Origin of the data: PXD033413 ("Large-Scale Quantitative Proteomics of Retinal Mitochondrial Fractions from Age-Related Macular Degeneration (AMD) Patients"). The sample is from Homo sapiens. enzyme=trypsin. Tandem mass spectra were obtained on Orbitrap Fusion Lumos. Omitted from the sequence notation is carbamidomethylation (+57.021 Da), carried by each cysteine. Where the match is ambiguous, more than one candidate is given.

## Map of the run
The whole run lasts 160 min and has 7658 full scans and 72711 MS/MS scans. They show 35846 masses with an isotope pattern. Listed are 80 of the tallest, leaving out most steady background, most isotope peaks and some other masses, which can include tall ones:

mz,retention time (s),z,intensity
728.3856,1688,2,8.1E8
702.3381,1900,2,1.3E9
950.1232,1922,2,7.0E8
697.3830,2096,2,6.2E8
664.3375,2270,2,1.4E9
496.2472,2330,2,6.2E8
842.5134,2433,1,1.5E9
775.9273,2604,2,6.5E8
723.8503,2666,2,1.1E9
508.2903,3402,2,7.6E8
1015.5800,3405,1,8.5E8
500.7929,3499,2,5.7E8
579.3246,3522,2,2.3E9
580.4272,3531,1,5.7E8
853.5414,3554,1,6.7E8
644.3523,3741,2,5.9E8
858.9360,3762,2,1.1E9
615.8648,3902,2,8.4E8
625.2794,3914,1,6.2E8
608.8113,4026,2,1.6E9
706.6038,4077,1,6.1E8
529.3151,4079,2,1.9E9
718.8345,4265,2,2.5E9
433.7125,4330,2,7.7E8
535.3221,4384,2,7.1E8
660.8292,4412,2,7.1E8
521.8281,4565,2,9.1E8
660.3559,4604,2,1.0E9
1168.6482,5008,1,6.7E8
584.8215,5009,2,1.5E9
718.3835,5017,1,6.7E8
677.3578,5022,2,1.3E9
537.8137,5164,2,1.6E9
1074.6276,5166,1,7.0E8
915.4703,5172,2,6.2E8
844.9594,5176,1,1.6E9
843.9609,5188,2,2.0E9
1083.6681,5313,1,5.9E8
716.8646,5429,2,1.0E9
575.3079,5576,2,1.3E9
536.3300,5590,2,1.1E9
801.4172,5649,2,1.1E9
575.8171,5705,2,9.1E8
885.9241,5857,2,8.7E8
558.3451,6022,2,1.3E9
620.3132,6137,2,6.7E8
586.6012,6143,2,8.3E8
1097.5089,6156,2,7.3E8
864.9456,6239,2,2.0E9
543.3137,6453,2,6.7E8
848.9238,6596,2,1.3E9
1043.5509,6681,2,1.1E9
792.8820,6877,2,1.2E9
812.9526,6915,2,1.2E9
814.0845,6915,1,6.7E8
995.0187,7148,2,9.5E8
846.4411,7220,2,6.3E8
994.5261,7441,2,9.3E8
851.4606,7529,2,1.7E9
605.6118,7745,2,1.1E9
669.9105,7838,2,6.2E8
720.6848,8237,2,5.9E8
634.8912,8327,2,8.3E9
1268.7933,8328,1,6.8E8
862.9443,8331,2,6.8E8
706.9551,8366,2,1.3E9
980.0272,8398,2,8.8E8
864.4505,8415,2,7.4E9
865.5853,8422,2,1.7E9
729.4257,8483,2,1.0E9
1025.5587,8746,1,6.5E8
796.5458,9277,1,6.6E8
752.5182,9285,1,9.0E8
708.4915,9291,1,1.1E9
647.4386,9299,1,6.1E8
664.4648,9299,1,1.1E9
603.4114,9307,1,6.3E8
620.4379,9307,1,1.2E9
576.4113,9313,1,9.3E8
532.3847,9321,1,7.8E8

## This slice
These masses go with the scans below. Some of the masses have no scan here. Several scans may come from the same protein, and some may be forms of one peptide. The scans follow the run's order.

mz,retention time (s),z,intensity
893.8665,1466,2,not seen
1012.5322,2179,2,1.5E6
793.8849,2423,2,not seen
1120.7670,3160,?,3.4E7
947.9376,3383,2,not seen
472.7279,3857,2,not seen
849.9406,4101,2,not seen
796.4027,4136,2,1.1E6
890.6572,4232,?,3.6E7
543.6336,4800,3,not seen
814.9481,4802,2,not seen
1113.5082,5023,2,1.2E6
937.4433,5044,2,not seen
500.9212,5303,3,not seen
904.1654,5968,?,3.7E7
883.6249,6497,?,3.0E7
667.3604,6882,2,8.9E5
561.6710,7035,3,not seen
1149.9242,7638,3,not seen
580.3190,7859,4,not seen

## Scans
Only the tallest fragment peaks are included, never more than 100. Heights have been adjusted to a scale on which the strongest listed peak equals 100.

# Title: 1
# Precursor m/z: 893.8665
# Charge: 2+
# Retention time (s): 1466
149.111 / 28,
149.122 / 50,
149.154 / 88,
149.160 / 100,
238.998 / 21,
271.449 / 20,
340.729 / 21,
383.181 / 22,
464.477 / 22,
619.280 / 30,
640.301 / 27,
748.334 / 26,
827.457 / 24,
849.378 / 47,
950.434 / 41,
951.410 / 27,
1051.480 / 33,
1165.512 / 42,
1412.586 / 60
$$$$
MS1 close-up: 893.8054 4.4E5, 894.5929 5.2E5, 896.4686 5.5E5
First choice: GSTESCNTTTEDEDLK
How sure: strong, 90%
Labelled peaks: 1412.586 [y12], 849.378 [y7], 1165.512 [y10], 950.434 [y8], 1051.480 [y9], 748.334 [y6]

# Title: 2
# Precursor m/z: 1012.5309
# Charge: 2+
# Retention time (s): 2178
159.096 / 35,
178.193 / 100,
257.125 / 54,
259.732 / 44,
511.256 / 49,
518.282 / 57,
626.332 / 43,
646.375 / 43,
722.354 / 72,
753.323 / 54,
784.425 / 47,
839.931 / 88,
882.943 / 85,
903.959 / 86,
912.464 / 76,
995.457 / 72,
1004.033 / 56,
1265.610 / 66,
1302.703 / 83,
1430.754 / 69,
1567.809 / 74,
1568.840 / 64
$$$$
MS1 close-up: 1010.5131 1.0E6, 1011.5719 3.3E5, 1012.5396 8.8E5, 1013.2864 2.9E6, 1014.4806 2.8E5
First choice: TVQQHQMVNQALKEEIK
How sure: very strong, 99%
Labelled peaks: 839.931 [y14-NH3 2+], 903.959 [y15-NH3 2+], 882.943 [b15 2+], 1302.703 [y11], 912.464 [y15 2+], 1567.809 [y13], 722.354 [b6], 1430.754 [y12], 1265.610 [b11], 518.282 [y4], 1004.033 [parent-NH3 2+], 257.125 [internal-QQ], 784.425 [y13 2+], 646.375 [y5]

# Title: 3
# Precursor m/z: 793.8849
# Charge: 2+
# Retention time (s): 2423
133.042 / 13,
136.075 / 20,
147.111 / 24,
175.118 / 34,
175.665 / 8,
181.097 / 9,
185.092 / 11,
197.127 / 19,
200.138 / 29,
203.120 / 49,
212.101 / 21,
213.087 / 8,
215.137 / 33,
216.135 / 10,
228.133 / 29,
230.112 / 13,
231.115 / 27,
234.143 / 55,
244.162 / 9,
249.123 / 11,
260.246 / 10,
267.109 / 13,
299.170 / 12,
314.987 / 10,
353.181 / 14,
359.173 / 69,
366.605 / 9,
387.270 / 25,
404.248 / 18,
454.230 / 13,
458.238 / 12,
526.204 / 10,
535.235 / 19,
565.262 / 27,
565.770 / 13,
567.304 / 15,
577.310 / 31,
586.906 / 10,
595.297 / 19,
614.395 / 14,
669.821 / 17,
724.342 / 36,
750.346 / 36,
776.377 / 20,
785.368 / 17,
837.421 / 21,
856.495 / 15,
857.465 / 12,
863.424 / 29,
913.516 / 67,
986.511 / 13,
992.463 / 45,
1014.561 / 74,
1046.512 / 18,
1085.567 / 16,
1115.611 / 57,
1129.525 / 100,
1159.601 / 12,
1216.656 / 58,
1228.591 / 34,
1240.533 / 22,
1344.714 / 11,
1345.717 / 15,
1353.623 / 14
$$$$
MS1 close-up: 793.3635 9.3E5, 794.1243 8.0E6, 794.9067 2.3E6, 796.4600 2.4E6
First choice: MVQVHELGCEGISK
How sure: very strong, 99%
Labelled peaks: 1129.525 [y10], 359.173 [b3], 234.143 [y2], 203.120 [a2], 992.463 [y9], 724.342 [b6], 750.346 [y7], 1228.591 [y11], 200.138 [internal-VQ-CO], 863.424 [y8], 228.133 [internal-VQ], 565.262 [y10 2+], 231.115 [b2], 147.111 [y1], 1240.533 [b11], 837.421 [b7], 595.297 [b5], 404.248 [y4], 785.368 [parent-NH3 2+], 669.821 [y12-H2O 2+], 567.304 [a5], 1353.623 [b12], 267.109 [internal-HE], 133.042 [imm C(cam)], 458.238 [b4], 216.135 [y2-H2O]

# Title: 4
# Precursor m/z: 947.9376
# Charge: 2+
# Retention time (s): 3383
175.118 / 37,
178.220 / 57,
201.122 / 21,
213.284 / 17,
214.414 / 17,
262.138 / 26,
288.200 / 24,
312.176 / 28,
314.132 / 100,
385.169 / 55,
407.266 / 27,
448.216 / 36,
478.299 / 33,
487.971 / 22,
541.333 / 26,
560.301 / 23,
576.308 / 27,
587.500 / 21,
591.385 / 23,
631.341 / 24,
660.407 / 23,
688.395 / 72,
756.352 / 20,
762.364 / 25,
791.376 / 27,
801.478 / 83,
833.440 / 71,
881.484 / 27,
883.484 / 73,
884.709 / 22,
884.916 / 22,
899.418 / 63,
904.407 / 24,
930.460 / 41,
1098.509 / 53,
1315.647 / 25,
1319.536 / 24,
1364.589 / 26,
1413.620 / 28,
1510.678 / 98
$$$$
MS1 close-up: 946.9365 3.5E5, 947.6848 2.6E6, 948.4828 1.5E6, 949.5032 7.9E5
First choice: PTDAPWEAQHADKWDK
How sure: strong, 90%
Labelled peaks: 314.132 [b3], 1510.678 [y12], 899.418 [y15 2+], 385.169 [b4], 1098.509 [y9], 448.216 [y3], 791.376 [y13 2+], 576.308 [y4], 262.138 [y2], 762.364 [y6], 1319.536 [b12]

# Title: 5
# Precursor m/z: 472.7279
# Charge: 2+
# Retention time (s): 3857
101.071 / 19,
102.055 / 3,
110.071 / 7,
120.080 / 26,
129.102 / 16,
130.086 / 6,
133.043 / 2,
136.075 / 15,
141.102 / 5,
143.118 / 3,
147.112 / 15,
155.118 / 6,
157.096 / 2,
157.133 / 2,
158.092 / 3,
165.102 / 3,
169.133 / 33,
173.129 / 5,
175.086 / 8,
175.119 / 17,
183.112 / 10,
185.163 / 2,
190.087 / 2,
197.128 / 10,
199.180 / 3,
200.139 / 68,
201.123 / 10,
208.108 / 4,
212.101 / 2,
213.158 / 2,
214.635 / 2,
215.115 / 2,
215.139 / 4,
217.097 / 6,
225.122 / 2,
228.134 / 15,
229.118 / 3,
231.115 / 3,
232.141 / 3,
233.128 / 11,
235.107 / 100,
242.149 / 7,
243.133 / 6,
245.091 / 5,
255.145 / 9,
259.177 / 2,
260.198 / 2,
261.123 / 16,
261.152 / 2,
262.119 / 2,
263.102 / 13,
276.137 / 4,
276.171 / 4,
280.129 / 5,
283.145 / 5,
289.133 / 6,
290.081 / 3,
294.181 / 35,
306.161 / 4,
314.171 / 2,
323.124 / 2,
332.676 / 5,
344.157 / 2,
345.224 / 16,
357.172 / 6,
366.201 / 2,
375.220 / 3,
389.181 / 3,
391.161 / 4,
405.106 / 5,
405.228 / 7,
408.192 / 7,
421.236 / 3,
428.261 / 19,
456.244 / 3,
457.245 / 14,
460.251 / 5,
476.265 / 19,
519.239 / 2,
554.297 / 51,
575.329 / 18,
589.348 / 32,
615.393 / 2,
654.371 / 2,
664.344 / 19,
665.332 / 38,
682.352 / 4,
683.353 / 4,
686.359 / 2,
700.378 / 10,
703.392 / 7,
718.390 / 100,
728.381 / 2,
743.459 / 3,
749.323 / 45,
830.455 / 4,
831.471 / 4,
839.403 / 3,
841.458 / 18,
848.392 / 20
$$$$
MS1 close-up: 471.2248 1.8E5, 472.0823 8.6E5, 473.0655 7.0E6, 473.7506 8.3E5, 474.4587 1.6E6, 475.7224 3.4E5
First choice: DFQPYFK
How sure: very strong, 99%
Labelled peaks: 235.107 [a2], 554.297 [y4], 665.332 [y5-NH3], 294.181 [y2], 120.080 [imm F], 101.071 [imm Q], 129.102 [y1-H2O], 147.112 [y1], 136.075 [imm Y], 457.245 [y3], 263.102 [b2], 408.192 [internal-PYF], 130.086 [y1-NH3], 245.091 [b2-H2O], 682.352 [y5], 276.171 [y2-H2O], 391.161 [b3], 389.181 [internal-QPY]

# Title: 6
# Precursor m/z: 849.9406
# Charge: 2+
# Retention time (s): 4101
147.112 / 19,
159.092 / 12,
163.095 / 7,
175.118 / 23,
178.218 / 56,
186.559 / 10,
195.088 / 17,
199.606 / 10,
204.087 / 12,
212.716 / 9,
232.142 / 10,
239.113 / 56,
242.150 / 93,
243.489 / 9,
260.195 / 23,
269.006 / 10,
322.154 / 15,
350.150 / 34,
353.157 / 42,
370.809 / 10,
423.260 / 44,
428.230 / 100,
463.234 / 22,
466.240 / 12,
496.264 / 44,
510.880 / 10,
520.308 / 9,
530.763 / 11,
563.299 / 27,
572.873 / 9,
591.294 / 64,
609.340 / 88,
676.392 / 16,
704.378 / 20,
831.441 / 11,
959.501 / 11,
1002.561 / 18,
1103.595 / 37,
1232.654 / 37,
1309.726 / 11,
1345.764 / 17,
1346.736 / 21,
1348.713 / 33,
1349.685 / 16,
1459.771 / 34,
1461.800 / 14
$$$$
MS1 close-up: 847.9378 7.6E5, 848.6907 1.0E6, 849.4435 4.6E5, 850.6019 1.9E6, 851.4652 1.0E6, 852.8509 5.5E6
First choice: THNIETFFIVPSHR at M+1
How sure: very strong, 99%
Labelled peaks: 239.113 [b2], 496.264 [y4], 353.157 [b3], 1103.595 [y9], 1232.654 [y10], 1459.771 [y12], 175.118 [y1], 1002.561 [y8], 466.240 [b4]

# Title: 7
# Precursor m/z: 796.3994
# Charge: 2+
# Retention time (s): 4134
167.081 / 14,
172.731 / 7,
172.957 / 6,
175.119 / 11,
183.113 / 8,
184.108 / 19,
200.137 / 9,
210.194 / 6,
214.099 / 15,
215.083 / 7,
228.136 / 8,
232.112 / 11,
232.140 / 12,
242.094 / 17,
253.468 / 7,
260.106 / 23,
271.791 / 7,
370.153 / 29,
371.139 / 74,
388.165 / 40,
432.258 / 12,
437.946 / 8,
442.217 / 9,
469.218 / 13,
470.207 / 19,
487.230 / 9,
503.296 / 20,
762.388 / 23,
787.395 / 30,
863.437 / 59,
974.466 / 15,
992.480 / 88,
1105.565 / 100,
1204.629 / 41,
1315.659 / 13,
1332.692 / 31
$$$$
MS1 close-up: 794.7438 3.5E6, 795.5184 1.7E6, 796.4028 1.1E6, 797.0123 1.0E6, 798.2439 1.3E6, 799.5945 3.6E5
First choice: QMQVLETCVATVGR
How sure: very strong, 99%
Labelled peaks: 1105.565 [y10], 992.480 [y9], 371.139 [b3-NH3], 863.437 [y8], 1204.629 [y11], 388.165 [b3], 1332.692 [y12], 787.395 [parent-H2O 2+], 370.153 [b3-H2O], 260.106 [b2], 762.388 [y7], 503.296 [y5], 470.207 [b4-NH3], 242.094 [b2-H2O], 974.466 [y9-H2O], 469.218 [b4-H2O], 1315.659 [y12-NH3], 232.140 [y2], 432.258 [y4], 232.112 [a2], 175.119 [y1], 487.230 [b4]

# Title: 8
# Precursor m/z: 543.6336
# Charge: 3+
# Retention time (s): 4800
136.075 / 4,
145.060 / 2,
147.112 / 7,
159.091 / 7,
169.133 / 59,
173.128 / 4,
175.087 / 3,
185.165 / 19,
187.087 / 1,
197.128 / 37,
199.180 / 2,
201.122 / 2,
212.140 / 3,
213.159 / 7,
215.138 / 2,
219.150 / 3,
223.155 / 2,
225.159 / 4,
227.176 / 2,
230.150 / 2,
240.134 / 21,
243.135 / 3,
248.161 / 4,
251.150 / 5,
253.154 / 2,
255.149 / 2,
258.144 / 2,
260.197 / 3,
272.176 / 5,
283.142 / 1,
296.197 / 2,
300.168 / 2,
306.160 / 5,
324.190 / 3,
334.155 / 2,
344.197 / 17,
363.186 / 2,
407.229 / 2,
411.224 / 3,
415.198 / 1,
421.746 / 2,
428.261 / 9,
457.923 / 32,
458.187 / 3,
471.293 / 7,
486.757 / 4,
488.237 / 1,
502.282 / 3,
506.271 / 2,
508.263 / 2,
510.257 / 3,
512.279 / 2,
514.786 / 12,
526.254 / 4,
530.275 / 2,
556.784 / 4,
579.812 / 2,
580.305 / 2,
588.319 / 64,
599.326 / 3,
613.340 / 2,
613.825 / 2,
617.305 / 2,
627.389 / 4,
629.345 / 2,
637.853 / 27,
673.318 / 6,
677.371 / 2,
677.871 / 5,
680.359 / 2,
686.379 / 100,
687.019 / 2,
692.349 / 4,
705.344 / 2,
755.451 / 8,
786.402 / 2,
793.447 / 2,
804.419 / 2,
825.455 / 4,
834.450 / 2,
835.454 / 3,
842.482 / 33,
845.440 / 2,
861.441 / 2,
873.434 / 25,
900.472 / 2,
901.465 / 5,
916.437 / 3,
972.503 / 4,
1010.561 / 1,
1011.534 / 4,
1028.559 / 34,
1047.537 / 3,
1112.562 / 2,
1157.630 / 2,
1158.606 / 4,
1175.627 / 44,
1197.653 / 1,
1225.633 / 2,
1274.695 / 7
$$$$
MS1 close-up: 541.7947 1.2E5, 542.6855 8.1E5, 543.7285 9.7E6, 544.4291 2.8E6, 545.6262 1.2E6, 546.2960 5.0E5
First choice: GSIPVFWSQRPNLK
How sure: very strong, 99%
Labelled peaks: 686.379 [y11 2+], 588.319 [y9 2+], 169.133 [internal-PV-CO], 1175.627 [y9], 197.128 [internal-PV], 1028.559 [y8], 842.482 [y7], 457.923 [y11 3+], 637.853 [y10 2+], 240.134 [b3-H2O], 344.197 [internal-PVF], 514.786 [y8 2+], 755.451 [y6], 159.091 [imm W], 147.112 [y1], 1274.695 [y10], 471.293 [y4], 677.871 [y11-NH3 2+], 306.160 [internal-FW-CO], 1011.534 [y8-NH3], 1158.606 [b10], 627.389 [y5], 173.128 [internal-SI-CO], 825.455 [y7-NH3], 260.197 [y2], 334.155 [internal-FW], 145.060 [b2], 201.122 [internal-SI], 677.371 [y11-H2O 2+], 421.746 [y7 2+], 506.271 [y8-NH3 2+], 258.144 [b3], 579.812 [b10 2+], 230.150 [a3], 530.275 [internal-PVFW], 1157.630 [y9-H2O], 617.305 [internal-PVFWS], 629.345 [y10-NH3 2+], 1010.561 [y8-H2O]
Likely interfering peptide: LVSLYFDTK [z=2] - 213.159 [b2], 248.161 [y2], 363.186 [y3], 510.257 [y4], 673.318 [y5], 786.402 [y6], 873.434 [y7], 972.503 [y8]

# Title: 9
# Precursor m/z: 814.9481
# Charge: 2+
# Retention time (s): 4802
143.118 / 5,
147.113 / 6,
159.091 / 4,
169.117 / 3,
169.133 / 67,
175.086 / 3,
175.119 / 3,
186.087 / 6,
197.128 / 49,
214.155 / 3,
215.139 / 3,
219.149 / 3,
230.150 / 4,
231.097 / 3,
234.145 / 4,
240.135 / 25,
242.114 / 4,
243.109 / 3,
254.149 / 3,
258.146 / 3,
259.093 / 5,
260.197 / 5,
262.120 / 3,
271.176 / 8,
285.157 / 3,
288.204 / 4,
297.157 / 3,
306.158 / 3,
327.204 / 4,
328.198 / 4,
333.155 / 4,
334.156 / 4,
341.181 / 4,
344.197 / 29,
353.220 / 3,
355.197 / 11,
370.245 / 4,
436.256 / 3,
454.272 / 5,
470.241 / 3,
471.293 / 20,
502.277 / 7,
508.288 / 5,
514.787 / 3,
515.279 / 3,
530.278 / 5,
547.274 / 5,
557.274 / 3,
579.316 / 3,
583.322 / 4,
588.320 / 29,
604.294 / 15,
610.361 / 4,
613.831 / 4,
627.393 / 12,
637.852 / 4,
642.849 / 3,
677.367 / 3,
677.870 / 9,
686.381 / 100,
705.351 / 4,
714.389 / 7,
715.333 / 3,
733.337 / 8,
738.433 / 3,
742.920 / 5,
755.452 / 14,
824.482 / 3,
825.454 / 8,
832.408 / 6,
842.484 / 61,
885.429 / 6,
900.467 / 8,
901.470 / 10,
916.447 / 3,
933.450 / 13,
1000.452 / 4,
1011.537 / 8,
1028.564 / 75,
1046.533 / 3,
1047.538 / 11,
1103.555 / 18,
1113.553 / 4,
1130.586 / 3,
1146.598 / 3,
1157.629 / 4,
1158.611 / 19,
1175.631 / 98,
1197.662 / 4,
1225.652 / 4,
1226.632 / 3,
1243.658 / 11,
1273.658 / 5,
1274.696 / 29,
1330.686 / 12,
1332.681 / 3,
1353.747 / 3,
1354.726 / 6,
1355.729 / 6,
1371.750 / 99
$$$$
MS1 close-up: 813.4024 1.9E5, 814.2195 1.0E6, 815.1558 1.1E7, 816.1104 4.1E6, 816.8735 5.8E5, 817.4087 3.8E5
The same neutral mass as scan 8, at another charge and at about the same time. Shared peaks include scan 8's y7, y8, y8 2+, y9, y9 2+, y10, y10 2+ and y11 2+.
First choice: GSIPVFWSQRPNLK
How sure: very strong, 99%
Labelled peaks: 686.381 [y11 2+], 1371.750 [y11], 1175.631 [y9], 1028.564 [y8], 169.133 [internal-PV-CO], 842.484 [y7], 197.128 [internal-PV], 1274.696 [y10], 588.320 [y9 2+], 344.197 [internal-PVF], 240.135 [b3-H2O], 471.293 [y4], 1158.611 [b10], 755.452 [y6], 627.393 [y5], 355.197 [b4], 677.870 [y11-NH3 2+], 825.454 [y7-NH3], 1011.537 [y8-NH3], 1355.729 [y11-NH3 isotope], 1354.726 [y11-NH3], 147.113 [y1], 454.272 [b5], 260.197 [y2], 742.920 [y12 2+], 530.278 [internal-PVFW], 1157.629 [y9-H2O], 637.852 [y10 2+], 230.150 [a3], 159.091 [imm W], 334.156 [internal-FW], 327.204 [a4], 583.322 [b6-H2O], 610.361 [y5-NH3], 1353.747 [y11-H2O], 436.256 [b5-H2O], 738.433 [y6-NH3], 824.482 [y7-H2O], 677.367 [y11-H2O 2+], 306.158 [internal-FW-CO], 579.316 [y9-H2O 2+], 514.787 [y8 2+], 258.146 [b3]

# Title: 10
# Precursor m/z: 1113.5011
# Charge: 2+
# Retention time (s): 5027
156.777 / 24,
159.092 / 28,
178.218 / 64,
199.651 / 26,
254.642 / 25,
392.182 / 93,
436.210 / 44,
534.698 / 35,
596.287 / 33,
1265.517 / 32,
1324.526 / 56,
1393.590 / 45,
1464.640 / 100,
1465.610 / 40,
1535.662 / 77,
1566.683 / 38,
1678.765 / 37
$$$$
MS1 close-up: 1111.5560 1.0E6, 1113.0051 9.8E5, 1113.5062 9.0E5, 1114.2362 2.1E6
First choice: LDYLWAAQAEEEREDMEK
How sure: strong, 90%
Labelled peaks: 1464.640 [y12], 392.182 [b3], 1535.662 [y13], 1393.590 [y11], 1265.517 [y10], 159.092 [imm W]

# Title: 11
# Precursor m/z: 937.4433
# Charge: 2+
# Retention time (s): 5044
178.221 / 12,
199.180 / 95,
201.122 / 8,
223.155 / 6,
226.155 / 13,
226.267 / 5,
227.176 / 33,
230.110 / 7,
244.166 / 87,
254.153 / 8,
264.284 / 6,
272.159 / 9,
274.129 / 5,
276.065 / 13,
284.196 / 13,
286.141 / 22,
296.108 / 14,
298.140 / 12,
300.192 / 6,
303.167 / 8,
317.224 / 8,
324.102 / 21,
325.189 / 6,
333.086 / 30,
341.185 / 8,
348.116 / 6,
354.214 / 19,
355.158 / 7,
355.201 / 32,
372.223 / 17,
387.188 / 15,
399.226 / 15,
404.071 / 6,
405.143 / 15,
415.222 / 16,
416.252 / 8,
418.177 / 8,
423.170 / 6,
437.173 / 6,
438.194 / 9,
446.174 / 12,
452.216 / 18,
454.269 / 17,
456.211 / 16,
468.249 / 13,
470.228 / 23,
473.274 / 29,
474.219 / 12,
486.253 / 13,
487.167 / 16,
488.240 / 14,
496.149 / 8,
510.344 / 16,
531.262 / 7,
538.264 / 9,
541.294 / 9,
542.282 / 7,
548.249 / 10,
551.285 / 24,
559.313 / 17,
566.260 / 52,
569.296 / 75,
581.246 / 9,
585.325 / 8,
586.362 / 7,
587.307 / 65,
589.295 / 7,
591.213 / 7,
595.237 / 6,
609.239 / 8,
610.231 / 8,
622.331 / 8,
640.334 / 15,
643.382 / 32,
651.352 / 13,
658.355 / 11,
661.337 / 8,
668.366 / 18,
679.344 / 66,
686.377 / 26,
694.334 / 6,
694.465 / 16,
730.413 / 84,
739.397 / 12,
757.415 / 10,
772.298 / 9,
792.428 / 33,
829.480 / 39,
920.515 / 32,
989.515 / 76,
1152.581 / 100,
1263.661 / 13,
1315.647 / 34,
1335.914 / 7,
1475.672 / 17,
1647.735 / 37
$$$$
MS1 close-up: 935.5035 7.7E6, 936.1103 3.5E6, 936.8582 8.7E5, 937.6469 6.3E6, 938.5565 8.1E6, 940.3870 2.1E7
First choice: ILGDCYYCVSGLTQPK
How sure: very strong, 99%
Labelled peaks: 1152.581 [y10], 199.180 [a2], 244.166 [y2], 730.413 [y7], 989.515 [y9], 829.480 [y8], 1647.735 [y14], 1315.647 [y11], 227.176 [b2], 355.201 [y3-NH3], 643.382 [y6], 333.086 [internal-GDC], 473.274 [y4], 286.141 [internal-LGD], 354.214 [y3-H2O], 1475.672 [y12], 372.223 [y3], 487.167 [internal-CYY], 399.226 [b4], 226.155 [y2-H2O], 284.196 [b3], 486.253 [y9-H2O 2+], 446.174 [internal-LGDC], 496.149 [internal-GDCY], 586.362 [y5], 423.170 [internal-YCV]

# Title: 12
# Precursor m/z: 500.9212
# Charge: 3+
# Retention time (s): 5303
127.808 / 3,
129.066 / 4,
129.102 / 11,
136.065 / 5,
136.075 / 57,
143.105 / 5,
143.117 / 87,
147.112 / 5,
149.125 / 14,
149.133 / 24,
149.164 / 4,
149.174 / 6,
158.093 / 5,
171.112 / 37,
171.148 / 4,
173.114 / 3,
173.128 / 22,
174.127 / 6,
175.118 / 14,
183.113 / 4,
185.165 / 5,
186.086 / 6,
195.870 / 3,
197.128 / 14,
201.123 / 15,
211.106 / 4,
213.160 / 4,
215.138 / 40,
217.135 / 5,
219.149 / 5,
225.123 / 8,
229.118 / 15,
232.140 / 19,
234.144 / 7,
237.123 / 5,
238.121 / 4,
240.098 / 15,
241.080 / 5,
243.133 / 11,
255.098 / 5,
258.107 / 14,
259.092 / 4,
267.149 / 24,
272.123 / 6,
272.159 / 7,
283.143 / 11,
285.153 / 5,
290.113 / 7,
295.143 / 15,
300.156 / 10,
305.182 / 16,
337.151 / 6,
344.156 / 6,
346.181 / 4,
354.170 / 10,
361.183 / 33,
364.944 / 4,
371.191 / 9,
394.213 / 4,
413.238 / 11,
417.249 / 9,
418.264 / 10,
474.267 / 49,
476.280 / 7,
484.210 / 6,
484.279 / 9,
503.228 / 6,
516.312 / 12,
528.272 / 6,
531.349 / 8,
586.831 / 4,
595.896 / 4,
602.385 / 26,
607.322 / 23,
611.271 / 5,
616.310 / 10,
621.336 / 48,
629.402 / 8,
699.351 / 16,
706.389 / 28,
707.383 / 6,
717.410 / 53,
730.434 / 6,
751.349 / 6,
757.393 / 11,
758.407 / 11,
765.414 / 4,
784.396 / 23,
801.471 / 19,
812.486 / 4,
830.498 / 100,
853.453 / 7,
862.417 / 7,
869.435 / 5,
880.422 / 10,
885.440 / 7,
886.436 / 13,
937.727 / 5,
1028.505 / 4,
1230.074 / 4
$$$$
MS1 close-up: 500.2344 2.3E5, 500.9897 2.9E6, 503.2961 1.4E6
First choice: GKGEMLTYFLEGR
How sure: very strong, 99%
Labelled peaks: 136.075 [imm Y], 474.267 [y4], 621.336 [y5], 361.183 [y3], 784.396 [y6], 232.140 [y2], 699.351 [b7-H2O], 175.118 [y1], 300.156 [internal-LEG], 880.422 [b8], 616.310 [b6], 862.417 [b8-H2O], 885.440 [y7], 344.156 [y3-NH3], 503.228 [b5], 158.093 [y1-NH3], 346.181 [internal-MLT]

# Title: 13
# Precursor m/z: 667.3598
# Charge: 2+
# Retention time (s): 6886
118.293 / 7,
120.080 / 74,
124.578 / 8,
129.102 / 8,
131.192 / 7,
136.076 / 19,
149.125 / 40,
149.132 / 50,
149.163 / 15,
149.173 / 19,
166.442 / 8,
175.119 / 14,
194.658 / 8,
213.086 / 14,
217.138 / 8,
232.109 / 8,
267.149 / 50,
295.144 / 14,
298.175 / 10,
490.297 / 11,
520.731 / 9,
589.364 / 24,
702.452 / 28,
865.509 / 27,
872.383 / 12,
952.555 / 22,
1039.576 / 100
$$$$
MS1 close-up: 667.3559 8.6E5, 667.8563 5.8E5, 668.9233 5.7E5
First choice: FFSSYLVTLTR
How sure: very strong, 99%
Labelled peaks: 1039.576 [y9], 120.080 [imm F], 267.149 [a2], 702.452 [y6], 865.509 [y7], 589.364 [y5], 136.076 [imm Y], 295.144 [b2], 175.119 [y1], 490.297 [y4]

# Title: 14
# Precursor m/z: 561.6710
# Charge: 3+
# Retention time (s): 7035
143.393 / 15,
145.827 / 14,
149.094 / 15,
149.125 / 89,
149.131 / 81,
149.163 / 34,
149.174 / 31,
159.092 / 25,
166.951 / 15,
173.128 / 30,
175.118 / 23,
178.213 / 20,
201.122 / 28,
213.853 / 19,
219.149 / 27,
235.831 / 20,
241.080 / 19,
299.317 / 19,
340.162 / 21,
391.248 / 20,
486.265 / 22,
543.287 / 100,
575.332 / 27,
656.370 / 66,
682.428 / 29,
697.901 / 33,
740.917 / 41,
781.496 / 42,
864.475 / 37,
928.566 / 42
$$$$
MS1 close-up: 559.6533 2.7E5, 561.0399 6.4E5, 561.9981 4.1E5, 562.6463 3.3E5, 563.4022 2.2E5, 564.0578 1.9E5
First choice: LMKPLVVFVLGGPGAGK
How sure: strong, 90%
Labelled peaks: 543.287 [y7], 656.370 [y8], 781.496 [b7], 928.566 [b8], 682.428 [b6], 486.265 [y6], 391.248 [b7 2+]

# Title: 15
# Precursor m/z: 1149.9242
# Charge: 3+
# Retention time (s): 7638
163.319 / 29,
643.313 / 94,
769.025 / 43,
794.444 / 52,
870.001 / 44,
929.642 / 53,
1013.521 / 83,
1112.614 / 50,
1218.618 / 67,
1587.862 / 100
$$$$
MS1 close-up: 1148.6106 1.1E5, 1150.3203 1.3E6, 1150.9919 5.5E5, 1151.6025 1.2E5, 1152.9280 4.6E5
First choice: GQVSEGGQLRSIN(+0.98)GELYAPLQHVSAVLPGGAADR
How sure: weak, 50%
Labelled peaks: 1587.862 [y16], 643.313 [y7], 1013.521 [y11], 1218.618 [y24 2+], 794.444 [y16 2+], 1112.614 [y12]

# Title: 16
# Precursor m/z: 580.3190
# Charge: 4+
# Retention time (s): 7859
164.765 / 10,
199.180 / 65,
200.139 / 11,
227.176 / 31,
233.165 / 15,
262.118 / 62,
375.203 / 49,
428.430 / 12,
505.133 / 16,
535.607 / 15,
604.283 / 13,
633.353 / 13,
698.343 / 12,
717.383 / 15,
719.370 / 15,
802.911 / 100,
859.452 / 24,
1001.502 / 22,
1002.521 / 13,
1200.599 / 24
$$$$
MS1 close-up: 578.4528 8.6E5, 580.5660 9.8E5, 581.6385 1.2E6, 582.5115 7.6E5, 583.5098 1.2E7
First choice: ILFNLLPAHVAQHFLMSNPR
How sure: strong, 90%
Labelled peaks: 802.911 [y14 2+], 199.180 [a2], 262.118 [internal-FN], 375.203 [internal-LFN], 227.176 [b2], 859.452 [y15 2+], 1200.599 [y10], 1001.502 [y8], 535.607 [y14 3+], 604.283 [y5]

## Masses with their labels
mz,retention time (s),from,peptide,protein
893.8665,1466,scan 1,GSTESCNTTTEDEDLK,CAMK2G
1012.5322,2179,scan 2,TVQQHQMVNQALKEEIK,BOLA3
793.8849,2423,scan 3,MVQVHELGCEGISK,SEC23A
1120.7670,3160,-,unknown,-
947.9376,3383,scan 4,PTDAPWEAQHADKWDK,MAOA
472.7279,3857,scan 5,DFQPYFK,PRXL2A
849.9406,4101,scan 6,THNIETFFIVPSHR at M+1,ADCY1
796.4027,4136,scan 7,QMQVLETCVATVGR,MRPL2
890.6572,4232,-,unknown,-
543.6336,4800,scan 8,GSIPVFWSQRPNLK,SACM1L
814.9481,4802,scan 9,GSIPVFWSQRPNLK,SACM1L
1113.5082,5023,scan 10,LDYLWAAQAEEEREDMEK,ADCY1
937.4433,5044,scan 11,ILGDCYYCVSGLTQPK,ADCY1
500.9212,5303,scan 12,GKGEMLTYFLEGR,ADCY1
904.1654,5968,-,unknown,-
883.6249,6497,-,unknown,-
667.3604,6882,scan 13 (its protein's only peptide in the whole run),FFSSYLVTLTR,GRTP1 (rests on one peptide)
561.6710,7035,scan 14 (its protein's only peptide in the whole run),LMKPLVVFVLGGPGAGK,CMPK1 (rests on one peptide)
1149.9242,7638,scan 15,GQVSEGGQLRSIN(+0.98)GELYAPLQHVSAVLPGGAADR (uncertain),"SNX27, if the peptide is right"
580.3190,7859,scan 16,ILFNLLPAHVAQHFLMSNPR,ADCY1

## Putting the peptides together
- Scans 6, 10, 11, 12 and 16: 5 peptides of Adenylate cyclase type 1 (ADCY1, Q08828). These scans cover residues 349-364, 468-481, 811-828, 836-855 and 1045-1057 of its 1119 residues.